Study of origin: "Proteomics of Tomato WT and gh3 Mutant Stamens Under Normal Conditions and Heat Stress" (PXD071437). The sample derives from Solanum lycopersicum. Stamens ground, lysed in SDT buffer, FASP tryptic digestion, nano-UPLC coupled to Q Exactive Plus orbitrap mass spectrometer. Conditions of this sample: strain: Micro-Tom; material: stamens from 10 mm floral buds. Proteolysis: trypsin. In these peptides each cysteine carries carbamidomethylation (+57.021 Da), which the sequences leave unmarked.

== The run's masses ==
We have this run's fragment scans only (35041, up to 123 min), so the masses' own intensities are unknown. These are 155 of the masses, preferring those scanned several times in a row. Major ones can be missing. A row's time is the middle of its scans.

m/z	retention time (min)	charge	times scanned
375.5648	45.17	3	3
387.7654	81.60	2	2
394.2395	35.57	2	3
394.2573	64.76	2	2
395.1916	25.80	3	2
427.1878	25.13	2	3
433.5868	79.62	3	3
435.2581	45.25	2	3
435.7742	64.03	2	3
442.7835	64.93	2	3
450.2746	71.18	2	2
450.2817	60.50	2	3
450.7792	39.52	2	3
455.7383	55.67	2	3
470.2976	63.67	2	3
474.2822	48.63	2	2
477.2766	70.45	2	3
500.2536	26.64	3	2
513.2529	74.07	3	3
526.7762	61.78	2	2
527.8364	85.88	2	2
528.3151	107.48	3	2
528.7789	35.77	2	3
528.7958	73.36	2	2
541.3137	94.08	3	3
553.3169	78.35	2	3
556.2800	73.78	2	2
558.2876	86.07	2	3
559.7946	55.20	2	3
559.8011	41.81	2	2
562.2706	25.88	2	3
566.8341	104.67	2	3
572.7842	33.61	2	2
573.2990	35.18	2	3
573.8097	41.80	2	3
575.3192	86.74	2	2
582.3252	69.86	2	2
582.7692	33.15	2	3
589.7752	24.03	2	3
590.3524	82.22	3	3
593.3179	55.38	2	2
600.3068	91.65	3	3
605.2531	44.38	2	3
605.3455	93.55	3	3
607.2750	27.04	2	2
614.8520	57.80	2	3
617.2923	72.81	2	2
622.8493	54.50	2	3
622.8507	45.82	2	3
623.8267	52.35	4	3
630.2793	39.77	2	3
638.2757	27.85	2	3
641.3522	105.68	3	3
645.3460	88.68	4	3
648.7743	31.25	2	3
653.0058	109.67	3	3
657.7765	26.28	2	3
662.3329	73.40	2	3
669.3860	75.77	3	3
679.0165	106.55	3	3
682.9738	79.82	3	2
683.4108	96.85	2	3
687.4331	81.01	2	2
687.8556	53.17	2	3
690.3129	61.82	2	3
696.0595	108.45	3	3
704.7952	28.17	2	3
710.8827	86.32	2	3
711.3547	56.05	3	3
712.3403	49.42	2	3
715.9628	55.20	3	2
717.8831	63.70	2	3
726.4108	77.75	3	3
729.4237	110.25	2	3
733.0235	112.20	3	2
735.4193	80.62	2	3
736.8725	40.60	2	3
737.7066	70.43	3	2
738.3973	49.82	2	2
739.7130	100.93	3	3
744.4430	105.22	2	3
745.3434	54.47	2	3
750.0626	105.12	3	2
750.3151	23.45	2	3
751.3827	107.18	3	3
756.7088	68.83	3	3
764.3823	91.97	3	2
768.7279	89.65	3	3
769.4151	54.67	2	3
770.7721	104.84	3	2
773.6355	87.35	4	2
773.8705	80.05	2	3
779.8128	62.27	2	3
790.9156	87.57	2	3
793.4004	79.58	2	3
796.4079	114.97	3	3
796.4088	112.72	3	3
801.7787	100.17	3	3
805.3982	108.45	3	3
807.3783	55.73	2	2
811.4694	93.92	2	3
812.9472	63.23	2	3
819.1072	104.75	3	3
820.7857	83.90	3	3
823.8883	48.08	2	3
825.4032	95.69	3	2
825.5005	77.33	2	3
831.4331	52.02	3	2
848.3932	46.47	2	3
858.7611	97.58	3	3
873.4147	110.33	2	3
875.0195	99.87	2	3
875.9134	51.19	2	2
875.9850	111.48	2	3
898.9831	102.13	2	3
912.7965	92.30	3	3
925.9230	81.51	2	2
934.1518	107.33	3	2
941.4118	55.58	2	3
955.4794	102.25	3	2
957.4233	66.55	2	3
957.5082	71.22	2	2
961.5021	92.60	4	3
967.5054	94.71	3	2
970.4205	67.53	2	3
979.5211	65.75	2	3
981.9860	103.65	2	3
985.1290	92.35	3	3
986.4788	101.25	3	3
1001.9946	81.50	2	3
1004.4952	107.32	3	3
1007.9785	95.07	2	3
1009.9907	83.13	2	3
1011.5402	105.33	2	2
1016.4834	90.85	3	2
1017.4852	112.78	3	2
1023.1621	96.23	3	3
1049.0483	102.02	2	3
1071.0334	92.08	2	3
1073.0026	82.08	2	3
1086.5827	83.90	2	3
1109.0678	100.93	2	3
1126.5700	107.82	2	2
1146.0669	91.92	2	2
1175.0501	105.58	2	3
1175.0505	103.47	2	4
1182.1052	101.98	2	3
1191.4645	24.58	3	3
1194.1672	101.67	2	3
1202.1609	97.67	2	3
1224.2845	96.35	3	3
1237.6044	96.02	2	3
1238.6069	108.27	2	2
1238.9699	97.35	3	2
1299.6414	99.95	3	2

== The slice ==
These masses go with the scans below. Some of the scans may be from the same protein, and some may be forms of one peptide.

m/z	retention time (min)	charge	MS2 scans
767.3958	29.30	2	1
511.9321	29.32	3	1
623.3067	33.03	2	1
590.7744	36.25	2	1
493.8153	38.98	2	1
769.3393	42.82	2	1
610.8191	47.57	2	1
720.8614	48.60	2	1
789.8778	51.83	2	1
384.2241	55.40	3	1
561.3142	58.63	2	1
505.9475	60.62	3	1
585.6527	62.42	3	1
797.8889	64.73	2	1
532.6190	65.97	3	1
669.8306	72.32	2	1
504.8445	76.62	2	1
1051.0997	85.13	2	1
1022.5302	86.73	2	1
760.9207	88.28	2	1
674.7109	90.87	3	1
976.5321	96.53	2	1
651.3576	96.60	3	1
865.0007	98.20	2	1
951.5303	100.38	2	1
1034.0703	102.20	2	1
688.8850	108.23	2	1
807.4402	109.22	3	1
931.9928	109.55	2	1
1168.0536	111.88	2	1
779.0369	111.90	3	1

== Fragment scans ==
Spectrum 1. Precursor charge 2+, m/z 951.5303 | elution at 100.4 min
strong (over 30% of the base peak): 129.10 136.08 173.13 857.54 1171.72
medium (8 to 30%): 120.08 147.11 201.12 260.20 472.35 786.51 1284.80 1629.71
Annotation: 147.11 (y1 +K), 260.20 (y2 +L), 472.35 (y4 +LV), 786.51 (y7 +NTV), 857.54 (y8 +A), 1171.72 (y11 +SNL), 1284.80 (y12 +L), 201.12 (b2 +SI), 129.10 (y1-H2O), 173.13 (a2)
Likeliest peptide: SISNDTLSNLANTVLVLK (0.90)
Protein: Hop-interacting protein THI016 (G8Z254)

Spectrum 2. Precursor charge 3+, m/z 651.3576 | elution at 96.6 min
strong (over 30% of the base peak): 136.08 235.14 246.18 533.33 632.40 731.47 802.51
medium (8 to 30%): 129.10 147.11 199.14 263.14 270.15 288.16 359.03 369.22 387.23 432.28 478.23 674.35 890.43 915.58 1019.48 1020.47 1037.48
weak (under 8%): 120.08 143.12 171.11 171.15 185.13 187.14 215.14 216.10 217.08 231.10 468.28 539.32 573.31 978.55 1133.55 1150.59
Annotation: 147.11 (y1 +K), 246.18 (y2 +V), 432.28 (y4 +SV), 533.33 (y5 +T), 632.40 (y6 +V), 731.47 (y7 +V), 802.51 (y8 +A), 915.58 (y9 +L), 263.14 (b2 +VY), 478.23 (b4 +NT), 1037.48 (b9), 129.10 (y1-H2O), 573.31 (b5-H2O), 674.35 (b6-H2O), 890.43 (b8-H2O), 1019.48 (b9-H2O), 235.14 (a2), 143.12 (int(AV-CO)), 171.11 (int(AV)), 171.15 (int(VV-CO)), 185.13 (int(LA)), 187.14 (int(TL-CO)), 199.14 (int(VV)), 215.14 (int(TL)), 216.10 (int(NT)), 217.08 (int(TD)), 231.10 (int(TE)), 270.15 (int(VTS-H2O)), 288.16 (int(VTS)), 387.23 (int(VVTS)), 136.08 (Imm-Y)
Likeliest peptide: VYNTLTDTELAVVTSVVK (0.99)
Protein: ATP synthase delta chain, chloroplastic (A0A3Q7JX44)

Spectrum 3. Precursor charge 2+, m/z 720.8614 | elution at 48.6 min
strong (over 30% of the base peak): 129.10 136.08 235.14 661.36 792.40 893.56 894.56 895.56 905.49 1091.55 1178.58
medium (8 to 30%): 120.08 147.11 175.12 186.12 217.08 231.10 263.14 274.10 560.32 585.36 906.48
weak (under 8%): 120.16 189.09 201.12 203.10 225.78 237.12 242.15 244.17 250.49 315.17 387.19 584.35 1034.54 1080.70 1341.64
Annotation: 175.12 (y1 +R), 560.32 (y5), 661.36 (y6 +T), 792.40 (y7 +M), 905.49 (y8 +I), 1034.54 (y9 +E), 1091.55 (y10 +G), 1178.58 (y11 +S), 1341.64 (y12 +Y), 263.14 (b2 +VY), 235.14 (a2), 201.12 (int(TV)), 274.10 (int(SGE)), 136.08 (Imm-Y)
Likeliest peptide: VYSGEIMTGQTVR (0.99)
Protein: SNU114 homolog (LOC101252197, A0A3Q7I0H0)

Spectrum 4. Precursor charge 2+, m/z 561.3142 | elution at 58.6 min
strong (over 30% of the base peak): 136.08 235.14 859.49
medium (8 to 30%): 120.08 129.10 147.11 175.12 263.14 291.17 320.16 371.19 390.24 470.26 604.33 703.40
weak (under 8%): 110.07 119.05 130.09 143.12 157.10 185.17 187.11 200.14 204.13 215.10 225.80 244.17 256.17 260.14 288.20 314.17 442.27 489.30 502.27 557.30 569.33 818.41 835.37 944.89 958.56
Annotation: 147.11 (y1 +K), 204.13 (y2 +G), 291.17 (y3 +S), 390.24 (y4 +V), 489.30 (y5 +V), 604.33 (y6 +D), 703.40 (y7 +V), 859.49 (y9 +GV), 958.56 (y10 +V), 263.14 (b2 +YV), 320.16 (b3 +G), 129.10 (y1-H2O), 130.09 (y1-NH3), 187.11 (y2-NH3), 235.14 (a2), 157.10 (int(VG)), 215.10 (int(VD)), 256.17 (int(VGV)), 314.17 (int(VVD)), 371.19 (int(GVVD)), 136.08 (Imm-Y)
Likeliest peptide: YVGVVDVVSGK (0.99)
Protein: ACT domain-containing protein (LOC101264587, A0A3Q7JLU5)

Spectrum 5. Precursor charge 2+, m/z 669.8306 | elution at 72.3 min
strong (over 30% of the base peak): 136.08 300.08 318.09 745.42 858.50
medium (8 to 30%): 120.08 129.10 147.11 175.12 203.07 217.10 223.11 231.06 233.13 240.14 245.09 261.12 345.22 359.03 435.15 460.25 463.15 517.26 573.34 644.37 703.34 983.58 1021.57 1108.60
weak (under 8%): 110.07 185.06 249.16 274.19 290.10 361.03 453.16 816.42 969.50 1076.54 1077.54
Annotation: 175.12 (y1 +R), 274.19 (y2 +V), 345.22 (y3 +A), 460.25 (y4 +D), 573.34 (y5 +L), 644.37 (y6 +A), 745.42 (y7 +T), 858.50 (y8 +I), 1021.57 (y9 +Y), 1108.60 (y10 +S), 231.06 (b2 +DD), 318.09 (b3 +S), 300.08 (b3-H2O), 463.15 (b4-H2O), 203.07 (a2), 290.10 (a3), 136.08 (Imm-Y)
Likeliest peptide: DDSYITALDAVR (0.99)
Protein: ACT domain-containing protein (LOC101264587, A0A3Q7JLU5)

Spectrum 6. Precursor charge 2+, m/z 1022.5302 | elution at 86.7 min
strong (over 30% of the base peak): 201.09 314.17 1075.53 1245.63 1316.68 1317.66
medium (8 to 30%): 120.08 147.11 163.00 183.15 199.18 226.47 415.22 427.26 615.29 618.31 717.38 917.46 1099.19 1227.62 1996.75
Annotation: 147.11 (y1 +K), 618.31 (y5), 717.38 (y6 +V), 917.46 (y8 +AE), 1075.53 (y10 +SA), 1245.63 (y12 +GL), 1316.68 (y13 +A), 201.09 (b2 +AE), 314.17 (b3 +L), 427.26 (b4 +L), 1227.62 (y12-H2O)
Likeliest peptide: AELLSDVAGLSAAEVQDVEK (0.99)
Protein: J domain-containing protein (A0A3Q7FGC1)

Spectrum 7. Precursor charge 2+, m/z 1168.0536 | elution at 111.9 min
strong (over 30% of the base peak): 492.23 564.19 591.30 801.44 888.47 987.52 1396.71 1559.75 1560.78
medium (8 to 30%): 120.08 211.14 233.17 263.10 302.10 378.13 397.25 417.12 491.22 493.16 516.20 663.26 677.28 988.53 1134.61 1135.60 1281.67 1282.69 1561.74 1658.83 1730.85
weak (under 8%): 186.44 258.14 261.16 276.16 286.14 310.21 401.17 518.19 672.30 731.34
Annotation: 276.16 (y2 +EK), 492.23 (y4 +SE), 591.30 (y5 +V), 801.44 (y7 +PI), 888.47 (y8 +S), 987.52 (y9 +V), 1134.61 (y10 +F), 1281.67 (y11 +F), 1396.71 (y12 +D), 1559.75 (y13 +Y), 1658.83 (y14 +V), 261.16 (b2 +IF), 491.22 (b4 +DD), 677.28 (b6 +DA), 258.14 (y2-H2O), 233.17 (a2), 211.14 (int(PI)), 263.10 (int(FD)), 302.10 (int(DDA)), 310.21 (int(PIV)), 378.13 (int(FDD)), 397.25 (int(VSPI)), 401.17 (int(DDAV)), 417.12 (int(DDDA)), 493.16 (int(FDDD)), 120.08 (Imm-F), 1135.60 (y10 13C)
Likeliest peptide: IFDDDAVYDFFVSPIVSEEK (0.99)
Protein: ATP synthase delta chain, chloroplastic (A0A3Q7JX44)

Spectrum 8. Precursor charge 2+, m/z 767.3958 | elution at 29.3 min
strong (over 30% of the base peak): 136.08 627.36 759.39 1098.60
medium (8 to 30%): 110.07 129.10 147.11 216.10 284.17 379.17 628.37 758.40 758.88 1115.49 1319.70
Annotation: 147.11 (y1 +K), 284.17 (y2 +H), 627.36 (y5 +PVF), 1098.60 (y10), 216.10 (b2 +QS), 129.10 (y1-H2O), 758.88 (precursor-NH3++), 110.07 (Imm-H), 136.08 (Imm-Y), 759.39 (precursor-NH3++ 13C)
Likeliest peptide: QSGYGGQTKPVFHK (0.90)
Protein: 60S ribosomal protein L44 (LOC101253271, A0A3Q7FPL2)

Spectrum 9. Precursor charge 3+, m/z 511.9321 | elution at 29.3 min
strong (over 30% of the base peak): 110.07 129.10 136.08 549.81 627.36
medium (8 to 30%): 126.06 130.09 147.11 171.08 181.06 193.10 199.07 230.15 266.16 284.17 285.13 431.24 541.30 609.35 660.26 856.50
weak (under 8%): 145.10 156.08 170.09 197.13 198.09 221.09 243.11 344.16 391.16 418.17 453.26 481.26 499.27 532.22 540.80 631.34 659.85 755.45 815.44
Same neutral mass as scan 8, at another charge and at about the same time. Shared peaks include that scan's y1, y2 and y5.
Annotation: 147.11 (y1 +K), 284.17 (y2 +H), 431.24 (y3 +F), 627.36 (y5 +PV), 755.45 (y6 +K), 856.50 (y7 +T), 549.81 (y10++ +GGQ), 631.34 (y11++ +Y), 659.85 (y12++ +G), 129.10 (y1-H2O), 130.09 (y1-NH3), 266.16 (y2-H2O), 540.80 (y10-H2O++), 541.30 (y10-NH3++), 198.09 (b2-H2O), 199.07 (b2-NH3), 418.17 (b4-H2O), 532.22 (b6-H2O), 193.10 (int(GY-CO)), 197.13 (int(PV)), 221.09 (int(GY)), 230.15 (int(TK)), 243.11 (int(GGQ)), 285.13 (int(FH)), 344.16 (int(GGQT)), 481.26 (int(PVFH)), 110.07 (Imm-H), 136.08 (Imm-Y)
Likeliest peptide: QSGYGGQTKPVFHK (0.99)
Protein: 60S ribosomal protein L44 (LOC101253271, A0A3Q7FPL2)

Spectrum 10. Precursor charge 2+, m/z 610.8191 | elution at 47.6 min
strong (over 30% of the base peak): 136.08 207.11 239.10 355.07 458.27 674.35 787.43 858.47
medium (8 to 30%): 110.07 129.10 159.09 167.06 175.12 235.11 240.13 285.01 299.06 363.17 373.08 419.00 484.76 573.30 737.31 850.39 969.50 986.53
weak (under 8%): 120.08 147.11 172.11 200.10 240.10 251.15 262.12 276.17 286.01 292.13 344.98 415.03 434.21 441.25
Annotation: 175.12 (y1 +R), 458.27 (y4 +PVS), 573.30 (y5 +D), 674.35 (y6 +T), 787.43 (y7 +L), 858.47 (y8 +A), 986.53 (y9 +Q), 235.11 (b2 +AY), 363.17 (b3 +Q), 434.21 (b4 +A), 441.25 (y4-NH3), 969.50 (y9-NH3), 484.76 (y9-H2O++), 207.11 (a2), 172.11 (int(QA-CO)), 200.10 (int(QA)), 292.13 (int(YQ)), 136.08 (Imm-Y)
Likeliest peptide: AYQALTDPVSR (0.99)
Protein: J domain-containing protein (A0A3Q7FGC1)

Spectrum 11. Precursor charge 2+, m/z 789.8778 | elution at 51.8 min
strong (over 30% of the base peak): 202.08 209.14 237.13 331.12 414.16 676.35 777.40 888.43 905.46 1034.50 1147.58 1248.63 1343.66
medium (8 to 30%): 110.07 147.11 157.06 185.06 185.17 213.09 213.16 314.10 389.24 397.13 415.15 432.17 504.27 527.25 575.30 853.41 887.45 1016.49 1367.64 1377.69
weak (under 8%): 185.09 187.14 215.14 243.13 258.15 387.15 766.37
Annotation: 147.11 (y1 +K), 389.24 (y3 +LE), 504.27 (y4 +D), 575.30 (y5 +A), 676.35 (y6 +T), 777.40 (y7 +T), 905.46 (y8 +Q), 1034.50 (y9 +E), 1147.58 (y10 +L), 1248.63 (y11 +T), 202.08 (b2 +SN), 331.12 (b3 +E), 432.17 (b4 +T), 258.15 (y2-H2O), 887.45 (y8-H2O), 888.43 (y8-NH3), 1016.49 (y9-H2O), 185.06 (b2-NH3), 314.10 (b3-NH3), 414.16 (b4-H2O), 415.15 (b4-NH3), 527.25 (b5-H2O), 187.14 (int(TL-CO)), 215.14 (int(TL)), 243.13 (int(LE))
Likeliest peptide: SNETLEQTTADLEK (0.99)
Protein: ATP synthase delta chain, chloroplastic (A0A3Q7JX44)

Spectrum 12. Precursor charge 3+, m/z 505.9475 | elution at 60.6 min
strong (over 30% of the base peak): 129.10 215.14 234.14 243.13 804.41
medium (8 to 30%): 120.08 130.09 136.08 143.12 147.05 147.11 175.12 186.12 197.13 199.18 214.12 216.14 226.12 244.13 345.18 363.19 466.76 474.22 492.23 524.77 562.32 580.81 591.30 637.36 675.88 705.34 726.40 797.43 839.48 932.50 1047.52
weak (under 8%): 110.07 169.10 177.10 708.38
Annotation: -
Likeliest peptide: not identified

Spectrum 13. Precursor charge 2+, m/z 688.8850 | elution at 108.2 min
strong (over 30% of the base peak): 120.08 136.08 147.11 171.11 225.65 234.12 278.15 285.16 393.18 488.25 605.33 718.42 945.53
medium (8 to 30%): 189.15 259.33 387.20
Annotation: 147.11 (y1 +K), 278.15 (y2 +M), 393.18 (y3 +D), 605.33 (y5 +LV), 718.42 (y6 +I), 171.11 (b2 +VA), 285.16 (b3 +N), 120.08 (Imm-F)
Likeliest peptide: VANFLNILVDMK (0.99)
Protein: ATP synthase delta chain, chloroplastic (A0A3Q7JX44)

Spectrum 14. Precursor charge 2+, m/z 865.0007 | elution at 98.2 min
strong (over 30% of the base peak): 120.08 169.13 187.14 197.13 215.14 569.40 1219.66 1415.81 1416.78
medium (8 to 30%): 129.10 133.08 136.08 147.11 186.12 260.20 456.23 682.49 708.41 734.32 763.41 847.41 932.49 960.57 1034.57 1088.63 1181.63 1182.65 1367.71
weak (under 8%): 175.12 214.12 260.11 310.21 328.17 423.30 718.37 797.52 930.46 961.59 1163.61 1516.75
Annotation: 147.11 (y1 +K), 260.20 (y2 +I), 569.40 (y5 +PIV), 682.49 (y6 +I), 797.52 (y7 +D), 960.57 (y8 +Y), 1088.63 (y9 +Q), 1219.66 (y10 +M), 1415.81 (y12 +PV), 708.41 (y12++), 215.14 (b2 +TI), 932.49 (b8), 129.10 (y1-H2O), 197.13 (b2-H2O), 187.14 (a2), 260.11 (int(MQ)), 310.21 (int(IVP)), 328.17 (int(PVM)), 423.30 (int(IPIV)), 456.23 (int(PVMQ)), 734.32 (int(PVMQYD)), 136.08 (Imm-Y)
Likeliest peptide: TIVPVMQYDIPIVIK (0.99)
Protein: ACT domain-containing protein (LOC101264587, A0A3Q7JLU5)

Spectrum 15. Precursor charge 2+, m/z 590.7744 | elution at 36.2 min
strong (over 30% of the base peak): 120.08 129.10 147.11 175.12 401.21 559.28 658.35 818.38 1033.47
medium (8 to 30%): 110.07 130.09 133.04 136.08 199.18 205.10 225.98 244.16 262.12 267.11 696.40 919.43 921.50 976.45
Annotation: 175.12 (y1 +R), 401.21 (y3 +PE), 559.28 (y5 +GT), 658.35 (y6 +V), 818.38 (y7 +C), 919.43 (y8 +T), 976.45 (y9 +G), 1033.47 (y10 +G), 205.10 (b2 +FG), 262.12 (b3 +G), 120.08 (Imm-F), 133.04 (Imm-C(cam))
Likeliest peptide: FGGTCVGTPER (0.99)
Protein: ACT domain-containing protein (LOC101264587, A0A3Q7JLU5)

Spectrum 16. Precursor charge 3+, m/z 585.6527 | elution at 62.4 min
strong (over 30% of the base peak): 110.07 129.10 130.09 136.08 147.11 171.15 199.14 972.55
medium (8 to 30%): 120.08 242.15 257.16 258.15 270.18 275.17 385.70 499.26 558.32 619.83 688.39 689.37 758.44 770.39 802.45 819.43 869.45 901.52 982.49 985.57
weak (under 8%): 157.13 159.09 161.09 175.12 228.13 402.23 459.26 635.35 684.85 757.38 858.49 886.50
Annotation: 147.11 (y1 +K), 275.17 (y2 +Q), 758.44 (y6), 886.50 (y7 +Q), 985.57 (y8 +V), 635.35 (y10++ +FH), 757.38 (y12++ +DE), 770.39 (b6), 385.70 (b6++), 869.45 (b7 +V), 499.26 (b8++ +Q), 619.83 (b10++ +LQ), 129.10 (y1-H2O), 130.09 (y1-NH3), 257.16 (y2-H2O), 258.15 (y2-NH3), 110.07 (Imm-H), 120.08 (Imm-F)
Likeliest peptide: KLDEFHVQLQELQK (0.99)
Protein: Hop-interacting protein THI016 (G8Z254)
Probably co-isolated: VVAVIMVGGPTK (2+), giving 199.14 (b2), 270.18 (b3), 402.23 (y4), 459.26 (y5), 558.32 (y6), 689.37 (y7), 802.45 (y8), 901.52 (y9), 972.55 (y10)

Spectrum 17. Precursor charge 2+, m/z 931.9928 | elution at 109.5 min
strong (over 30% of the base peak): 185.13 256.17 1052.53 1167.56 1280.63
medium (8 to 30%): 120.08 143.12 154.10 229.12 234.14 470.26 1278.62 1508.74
Annotation: 234.14 (y2 +SK), 1052.53 (y10), 1167.56 (y11 +D), 1280.63 (y12 +L), 1508.74 (y14 +DL), 185.13 (b2 +LA), 256.17 (b3 +A), 470.26 (b5 +VD), 229.12 (int(DL)), 120.08 (Imm-F)
Likeliest peptide: LAAVDLLDGDDLASFLSK (0.90)
Protein: ACT domain-containing protein (LOC101264587, A0A3Q7JLU5)

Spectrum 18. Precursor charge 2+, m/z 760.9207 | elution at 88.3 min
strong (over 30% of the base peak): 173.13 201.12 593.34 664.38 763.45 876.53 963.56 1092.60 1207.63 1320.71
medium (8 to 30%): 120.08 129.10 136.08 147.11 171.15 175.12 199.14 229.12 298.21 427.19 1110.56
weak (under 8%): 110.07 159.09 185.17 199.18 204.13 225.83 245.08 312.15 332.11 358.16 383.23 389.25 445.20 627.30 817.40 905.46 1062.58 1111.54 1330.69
Annotation: 175.12 (y1 +R), 389.25 (y3 +TI), 593.34 (y5 +GF), 664.38 (y6 +A), 763.45 (y7 +V), 876.53 (y8 +L), 963.56 (y9 +S), 1092.60 (y10 +E), 1207.63 (y11 +D), 1320.71 (y12 +I), 201.12 (b2 +TV), 627.30 (b6-H2O), 173.13 (a2), 229.12 (int(ID)), 245.08 (int(DE)), 332.11 (int(DES)), 358.16 (int(IDE)), 445.20 (int(IDES)), 120.08 (Imm-F)
Likeliest peptide: TVIDESLVAGFTIR (0.99)
Protein: ATP synthase delta chain, chloroplastic (A0A3Q7JX44)

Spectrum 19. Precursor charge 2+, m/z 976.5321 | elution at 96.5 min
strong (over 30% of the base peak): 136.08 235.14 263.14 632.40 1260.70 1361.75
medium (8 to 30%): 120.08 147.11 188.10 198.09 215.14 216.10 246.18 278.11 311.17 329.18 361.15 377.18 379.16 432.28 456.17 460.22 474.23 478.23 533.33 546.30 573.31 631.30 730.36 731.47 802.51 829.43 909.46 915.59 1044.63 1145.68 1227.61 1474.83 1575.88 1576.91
The same neutral mass as scan 2, at another charge and at about the same time. Recurring here: that scan's y1, y2, y4, y5, y6, y7, y8 and y9.
Annotation: 147.11 (y1 +K), 246.18 (y2 +V), 432.28 (y4 +SV), 533.33 (y5 +T), 632.40 (y6 +V), 731.47 (y7 +V), 802.51 (y8 +A), 915.59 (y9 +L), 1044.63 (y10 +E), 1145.68 (y11 +T), 1260.70 (y12 +D), 1361.75 (y13 +T), 1474.83 (y14 +L), 1575.88 (y15 +T), 263.14 (b2 +VY), 377.18 (b3 +N), 478.23 (b4 +T), 460.22 (b4-H2O), 573.31 (b5-H2O), 235.14 (a2), 188.10 (int(NT-CO)), 198.09 (int(NT-H2O)), 215.14 (int(TL)), 216.10 (int(NT)), 278.11 (int(YN)), 311.17 (int(NTL-H2O)), 329.18 (int(NTL)), 361.15 (int(YNT-H2O)), 379.16 (int(YNT)), 136.08 (Imm-Y)
Likeliest peptide: VYNTLTDTELAVVTSVVK (0.99)
Protein: ATP synthase delta chain, chloroplastic (A0A3Q7JX44)

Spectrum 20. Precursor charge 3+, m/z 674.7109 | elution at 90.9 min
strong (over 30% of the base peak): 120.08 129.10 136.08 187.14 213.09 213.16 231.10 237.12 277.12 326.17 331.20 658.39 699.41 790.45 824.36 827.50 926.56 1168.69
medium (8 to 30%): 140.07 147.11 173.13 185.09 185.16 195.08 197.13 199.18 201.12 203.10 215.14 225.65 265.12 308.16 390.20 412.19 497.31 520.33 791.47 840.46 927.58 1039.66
Annotation: 147.11 (y1 +K), 331.20 (y3 +PS), 699.41 (y7), 827.50 (y8 +K), 926.56 (y9 +V), 1039.66 (y10 +L), 520.33 (y10++), 1168.69 (y11 +E), 658.39 (y12++ +F), 790.45 (y14++ +TY), 231.10 (b2 +ET), 129.10 (y1-H2O), 497.31 (y5-H2O), 213.09 (b2-H2O), 326.17 (b3-H2O), 203.10 (a2), 173.13 (int(VT-CO)), 185.09 (int(PS)), 185.16 (int(LV-CO)), 187.14 (int(TL-CO)), 197.13 (int(TL-H2O)), 201.12 (int(VT)), 213.16 (int(LV)), 215.14 (int(TL)), 237.12 (int(TY-CO)), 265.12 (int(TY)), 277.12 (int(FE)), 390.20 (int(FEL)), 412.19 (int(TYF)), 120.08 (Imm-F), 136.08 (Imm-Y)
Likeliest peptide: ETLVTYFELVKPSLAPSK (0.99)
Protein: J domain-containing protein (A0A3Q7FGC1)

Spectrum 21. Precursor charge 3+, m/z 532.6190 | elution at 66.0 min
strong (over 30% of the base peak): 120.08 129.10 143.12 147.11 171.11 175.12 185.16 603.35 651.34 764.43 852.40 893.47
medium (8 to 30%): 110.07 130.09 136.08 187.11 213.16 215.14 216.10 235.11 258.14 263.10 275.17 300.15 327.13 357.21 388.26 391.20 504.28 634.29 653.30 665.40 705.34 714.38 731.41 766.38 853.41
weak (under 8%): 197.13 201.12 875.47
Annotation: 147.11 (y1 +K), 275.17 (y2 +Q), 388.26 (y3 +I), 603.35 (y5 +SQ), 731.41 (y6 +Q), 357.21 (b3 +IKD), 504.28 (b4 +F), 651.34 (b5 +F), 766.38 (b6 +D), 129.10 (y1-H2O), 130.09 (y1-NH3), 258.14 (y2-NH3), 714.38 (y6-NH3), 391.20 (int(KDF)), 120.08 (Imm-F)
Likeliest peptide: IKDFFDVQSQIQK (0.99)
Protein: Hop-interacting protein THI016 (G8Z254)

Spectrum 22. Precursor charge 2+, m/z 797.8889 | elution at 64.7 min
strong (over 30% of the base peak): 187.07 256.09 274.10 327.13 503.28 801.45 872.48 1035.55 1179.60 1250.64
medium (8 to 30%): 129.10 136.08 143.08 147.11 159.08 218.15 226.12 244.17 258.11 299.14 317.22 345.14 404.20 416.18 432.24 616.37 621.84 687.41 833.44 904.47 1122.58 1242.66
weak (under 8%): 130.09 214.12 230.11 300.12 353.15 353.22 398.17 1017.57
Annotation: 147.11 (y1 +K), 218.15 (y2 +A), 317.22 (y3 +V), 432.24 (y4 +D), 503.28 (y5 +A), 616.37 (y6 +L), 687.41 (y7 +A), 801.45 (y8 +N), 872.48 (y9 +A), 1035.55 (y10 +Y), 1122.58 (y11 +S), 1179.60 (y12 +G), 1250.64 (y13 +A), 187.07 (b2 +AD), 274.10 (b3 +S), 345.14 (b4 +A), 416.18 (b5 +A), 129.10 (y1-H2O), 130.09 (y1-NH3), 256.09 (b3-H2O), 327.13 (b4-H2O), 398.17 (b5-H2O), 159.08 (a2), 143.08 (int(AA)), 230.11 (int(SAA)), 136.08 (Imm-Y)
Likeliest peptide: ADSAAGSYANALADVAK (0.99)
Protein: ATP synthase delta chain, chloroplastic (A0A3Q7JX44)

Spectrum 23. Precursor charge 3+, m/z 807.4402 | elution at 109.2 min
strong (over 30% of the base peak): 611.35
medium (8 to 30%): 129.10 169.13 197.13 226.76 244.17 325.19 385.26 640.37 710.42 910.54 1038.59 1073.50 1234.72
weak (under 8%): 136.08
Annotation: 385.26 (y3 +PLR), 611.35 (y5 +PE), 710.42 (y6 +V), 910.54 (y8 +SL), 1038.59 (y9 +Q), 1234.72 (y11 +PV), 1073.50 (b10), 169.13 (int(PV-CO)), 197.13 (int(PV)), 325.19 (int(PVQ))
Likeliest peptide: ESGLELELSDIPVQSLVPEPLR (0.90)
Protein: ACT domain-containing protein (LOC101264587, A0A3Q7JLU5)

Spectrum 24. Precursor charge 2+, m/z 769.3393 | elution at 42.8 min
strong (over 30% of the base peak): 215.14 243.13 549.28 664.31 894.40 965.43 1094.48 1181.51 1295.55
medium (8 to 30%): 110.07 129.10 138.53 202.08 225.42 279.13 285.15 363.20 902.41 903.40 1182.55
Annotation: 363.20 (y3 +TSR), 549.28 (y4 +W), 664.31 (y5 +D), 894.40 (y7 +TE), 965.43 (y8 +A), 1094.48 (y9 +E), 1181.51 (y10 +S), 1295.55 (y11 +N), 243.13 (b2 +IE), 215.14 (a2), 202.08 (int(NS))
Likeliest peptide: IENSEATEDWTSR (0.99)
Protein: Peptidyl-prolyl cis-trans isomerase (LOC101243840, A0A3Q7JGA3)

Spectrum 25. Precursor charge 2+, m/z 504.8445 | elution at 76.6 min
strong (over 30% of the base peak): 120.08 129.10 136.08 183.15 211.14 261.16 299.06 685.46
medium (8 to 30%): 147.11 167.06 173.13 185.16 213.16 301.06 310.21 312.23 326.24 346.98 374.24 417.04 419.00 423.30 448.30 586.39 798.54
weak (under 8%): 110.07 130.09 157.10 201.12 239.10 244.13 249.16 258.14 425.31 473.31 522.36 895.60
Annotation: 147.11 (y1 +K), 261.16 (y2 +N), 374.24 (y3 +I), 473.31 (y4 +V), 586.39 (y5 +L), 685.46 (y6 +V), 798.54 (y7 +I), 895.60 (y8 +P), 448.30 (y8++), 211.14 (b2 +IP), 423.30 (b4 +IV), 129.10 (y1-H2O), 130.09 (y1-NH3), 244.13 (y2-NH3), 183.15 (a2), 185.16 (int(IV-CO)), 213.16 (int(IV)), 310.21 (int(PIV)), 312.23 (int(VLV)), 326.24 (int(IVL)), 425.31 (int(IVLV)), 522.36 (int(PIVLV))
Likeliest peptide: IPIVLVINK (0.99)
Protein: SNU114 homolog (LOC101252197, A0A3Q7I0H0)

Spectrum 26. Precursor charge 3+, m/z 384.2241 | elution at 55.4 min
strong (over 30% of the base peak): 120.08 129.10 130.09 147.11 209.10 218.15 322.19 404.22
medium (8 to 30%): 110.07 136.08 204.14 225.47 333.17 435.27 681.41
Annotation: 147.11 (y1 +K), 218.15 (y2 +A), 333.17 (y3 +D), 209.10 (b2 +AH), 322.19 (b3 +L), 435.27 (b4 +L), 129.10 (y1-H2O), 130.09 (y1-NH3), 110.07 (Imm-H)
Likeliest peptide: AHLLQALADAK (0.99)
Protein: Hop-interacting protein THI016 (G8Z254)

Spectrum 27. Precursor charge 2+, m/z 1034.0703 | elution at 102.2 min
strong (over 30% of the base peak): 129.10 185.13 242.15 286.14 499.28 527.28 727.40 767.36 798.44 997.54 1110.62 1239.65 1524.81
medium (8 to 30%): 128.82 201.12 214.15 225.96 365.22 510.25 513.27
Annotation: 499.28 (b4), 727.40 (b6 +DI), 798.44 (b7 +A), 997.54 (b9 +AQ), 1110.62 (b10 +L), 1239.65 (b11 +E), 1524.81 (b14 +IGD), 185.13 (int(IA)), 214.15 (int(QL-CO)), 242.15 (int(QL)), 286.14 (int(IGD))
Likeliest peptide: KQLEDIAAQLEIGDIQLAV (0.90)
Protein: ATP synthase delta chain, chloroplastic (A0A3Q7JX44)

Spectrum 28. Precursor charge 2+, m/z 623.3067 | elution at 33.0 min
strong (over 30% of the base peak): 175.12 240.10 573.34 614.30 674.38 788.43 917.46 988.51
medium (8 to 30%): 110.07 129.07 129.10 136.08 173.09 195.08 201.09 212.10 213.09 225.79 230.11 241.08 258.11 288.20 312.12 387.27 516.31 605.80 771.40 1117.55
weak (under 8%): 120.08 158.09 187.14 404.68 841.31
Annotation: 175.12 (y1 +R), 288.20 (y2 +L), 387.27 (y3 +V), 516.31 (y4 +E), 573.34 (y5 +G), 674.38 (y6 +T), 788.43 (y7 +N), 917.46 (y8 +E), 988.51 (y9 +A), 1117.55 (y10 +E), 258.11 (b2 +QE), 158.09 (y1-NH3), 771.40 (y7-NH3), 240.10 (b2-H2O), 241.08 (b2-NH3), 312.12 (b3-NH3), 230.11 (a2), 614.30 (precursor-H2O++), 173.09 (int(EA-CO)), 201.09 (int(EA))
Likeliest peptide: QEAENTGEVLR (0.99)
Protein: ACT domain-containing protein (LOC101264587, A0A3Q7JLU5)

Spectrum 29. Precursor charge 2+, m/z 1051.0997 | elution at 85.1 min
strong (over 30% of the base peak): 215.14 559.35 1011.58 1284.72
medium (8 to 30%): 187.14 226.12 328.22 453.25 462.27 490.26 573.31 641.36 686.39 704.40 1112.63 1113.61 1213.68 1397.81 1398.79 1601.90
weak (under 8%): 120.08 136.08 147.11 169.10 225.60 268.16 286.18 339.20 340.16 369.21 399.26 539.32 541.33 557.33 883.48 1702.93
Annotation: 147.11 (y1 +K), 559.35 (y5), 1011.58 (y9), 1112.63 (y10 +T), 1213.68 (y11 +T), 1284.72 (y12 +A), 1397.81 (y13 +I), 1601.90 (y15 +GF), 1702.93 (y16 +T), 215.14 (b2 +TI), 328.22 (b3 +I), 399.26 (b4 +A), 557.33 (b6 +TG), 704.40 (b7 +F), 541.33 (y5-H2O), 539.32 (b6-H2O), 686.39 (b7-H2O), 187.14 (a2), 226.12 (int(PQ)), 268.16 (int(IAT-H2O)), 286.18 (int(IAT)), 340.16 (int(PQN)), 453.25 (int(PQNI)), 120.08 (Imm-F)
Likeliest peptide: TIIATGFIATTPQNIPTTLK (0.99)
Protein: ACT domain-containing protein (LOC101264587, A0A3Q7JLU5)

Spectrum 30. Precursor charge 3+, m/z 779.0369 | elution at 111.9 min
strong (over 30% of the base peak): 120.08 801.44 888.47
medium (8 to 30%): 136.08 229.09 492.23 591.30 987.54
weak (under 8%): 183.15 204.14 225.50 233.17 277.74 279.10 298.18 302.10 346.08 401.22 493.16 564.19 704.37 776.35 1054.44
Same neutral mass as scan 7, in a different charge state and at about the same time. Recurring here: that scan's y4, y5, y7, y8 and y9.
Annotation: 492.23 (y4), 591.30 (y5 +V), 801.44 (y7 +PI), 401.22 (y7++), 888.47 (y8 +S), 987.54 (y9 +V), 776.35 (b7), 1054.44 (b9 +YD), 233.17 (a2), 279.10 (int(YD)), 298.18 (int(SPI)), 302.10 (int(DDA)), 120.08 (Imm-F), 136.08 (Imm-Y)
Likeliest peptide: IFDDDAVYDFFVSPIVSEEK (0.90)
Protein: ATP synthase delta chain, chloroplastic (A0A3Q7JX44)

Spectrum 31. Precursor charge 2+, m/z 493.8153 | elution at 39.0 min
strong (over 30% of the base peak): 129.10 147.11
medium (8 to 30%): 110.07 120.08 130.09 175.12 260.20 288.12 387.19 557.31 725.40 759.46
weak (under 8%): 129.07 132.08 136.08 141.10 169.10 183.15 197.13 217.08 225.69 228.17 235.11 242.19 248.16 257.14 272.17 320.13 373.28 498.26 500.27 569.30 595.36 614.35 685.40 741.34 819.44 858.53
Annotation: 147.11 (y1 +K), 260.20 (y2 +L), 373.28 (y3 +I), 759.46 (y7), 858.53 (y8 +V), 228.17 (b2 +KV), 614.35 (b6), 129.10 (y1-H2O), 130.09 (y1-NH3), 242.19 (y2-H2O), 288.12 (int(SEA)), 387.19 (int(VSEA))
Likeliest peptide: KVSEAVILK (0.99)
Protein: ACT domain-containing protein (LOC101264587, A0A3Q7JLU5)

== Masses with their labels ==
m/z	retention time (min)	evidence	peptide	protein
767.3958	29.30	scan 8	QSGYGGQTKPVFHK	60S ribosomal protein L44 (A0A3Q7FPL2)
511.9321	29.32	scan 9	QSGYGGQTKPVFHK	60S ribosomal protein L44 (A0A3Q7FPL2)
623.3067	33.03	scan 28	QEAENTGEVLR	ACT domain-containing protein (A0A3Q7JLU5)
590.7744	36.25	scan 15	FGGTCVGTPER	ACT domain-containing protein (A0A3Q7JLU5)
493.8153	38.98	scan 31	KVSEAVILK	ACT domain-containing protein (A0A3Q7JLU5)
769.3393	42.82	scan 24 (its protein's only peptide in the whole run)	IENSEATEDWTSR	Peptidyl-prolyl cis-trans isomerase (A0A3Q7JGA3) (rests on one peptide)
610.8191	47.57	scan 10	AYQALTDPVSR	J domain-containing protein (A0A3Q7FGC1)
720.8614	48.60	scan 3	VYSGEIMTGQTVR	SNU114 homolog (A0A3Q7I0H0)
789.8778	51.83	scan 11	SNETLEQTTADLEK	ATP synthase delta chain, chloroplastic (A0A3Q7JX44)
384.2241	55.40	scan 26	AHLLQALADAK	Hop-interacting protein THI016 (G8Z254)
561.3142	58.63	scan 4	YVGVVDVVSGK	ACT domain-containing protein (A0A3Q7JLU5)
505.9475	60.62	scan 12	unassigned	-
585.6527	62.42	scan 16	KLDEFHVQLQELQK	Hop-interacting protein THI016 (G8Z254)
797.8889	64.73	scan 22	ADSAAGSYANALADVAK	ATP synthase delta chain, chloroplastic (A0A3Q7JX44)
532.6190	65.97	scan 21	IKDFFDVQSQIQK	Hop-interacting protein THI016 (G8Z254)
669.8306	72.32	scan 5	DDSYITALDAVR	ACT domain-containing protein (A0A3Q7JLU5)
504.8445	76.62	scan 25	IPIVLVINK	SNU114 homolog (A0A3Q7I0H0)
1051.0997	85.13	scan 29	TIIATGFIATTPQNIPTTLK	ACT domain-containing protein (A0A3Q7JLU5)
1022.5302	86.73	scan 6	AELLSDVAGLSAAEVQDVEK	J domain-containing protein (A0A3Q7FGC1)
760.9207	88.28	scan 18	TVIDESLVAGFTIR	ATP synthase delta chain, chloroplastic (A0A3Q7JX44)
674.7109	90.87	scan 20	ETLVTYFELVKPSLAPSK	J domain-containing protein (A0A3Q7FGC1)
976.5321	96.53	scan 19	VYNTLTDTELAVVTSVVK	ATP synthase delta chain, chloroplastic (A0A3Q7JX44)
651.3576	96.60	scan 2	VYNTLTDTELAVVTSVVK	ATP synthase delta chain, chloroplastic (A0A3Q7JX44)
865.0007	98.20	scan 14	TIVPVMQYDIPIVIK	ACT domain-containing protein (A0A3Q7JLU5)
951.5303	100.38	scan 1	SISNDTLSNLANTVLVLK	Hop-interacting protein THI016 (G8Z254)
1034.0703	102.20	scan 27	KQLEDIAAQLEIGDIQLAV	ATP synthase delta chain, chloroplastic (A0A3Q7JX44)
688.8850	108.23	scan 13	VANFLNILVDMK	ATP synthase delta chain, chloroplastic (A0A3Q7JX44)
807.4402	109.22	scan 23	ESGLELELSDIPVQSLVPEPLR	ACT domain-containing protein (A0A3Q7JLU5)
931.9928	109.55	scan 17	LAAVDLLDGDDLASFLSK	ACT domain-containing protein (A0A3Q7JLU5)
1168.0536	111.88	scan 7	IFDDDAVYDFFVSPIVSEEK	ATP synthase delta chain, chloroplastic (A0A3Q7JX44)
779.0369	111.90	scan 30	IFDDDAVYDFFVSPIVSEEK	ATP synthase delta chain, chloroplastic (A0A3Q7JX44)

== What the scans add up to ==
- Scans 1, 16, 21 and 26: 4 peptides of Hop-interacting protein THI016 (G8Z254). These scans cover residues 65-75, 123-135, 161-174 and 222-239 of its 581 residues.
- Scans 2, 7, 11, 13, 18, 19, 22, 27 and 30: 7 peptides of ATP synthase delta chain, chloroplastic (A0A3Q7JX44). These scans cover residues 64-94, 98-117, 135-146, 161-178, 204-217 and 232-250 of its 250 residues.
- Scans 3 and 25: 2 peptides of SNU114 homolog (LOC101252197, A0A3Q7I0H0). These scans cover residues 262-270 and 510-522 of its 987 residues.
- Scans 4, 5, 14, 15, 17, 23, 28, 29 and 31: 9 peptides of ACT domain-containing protein (LOC101264587, A0A3Q7JLU5). These scans cover residues 94-104, 145-156, 161-178, 271-290, 326-334, 356-370, 785-806 and 830-851 of its 918 residues.
- Scans 6, 10 and 20: 3 peptides of J domain-containing protein (A0A3Q7FGC1). These scans cover residues 189-199, 269-286 and 466-485 of its 664 residues.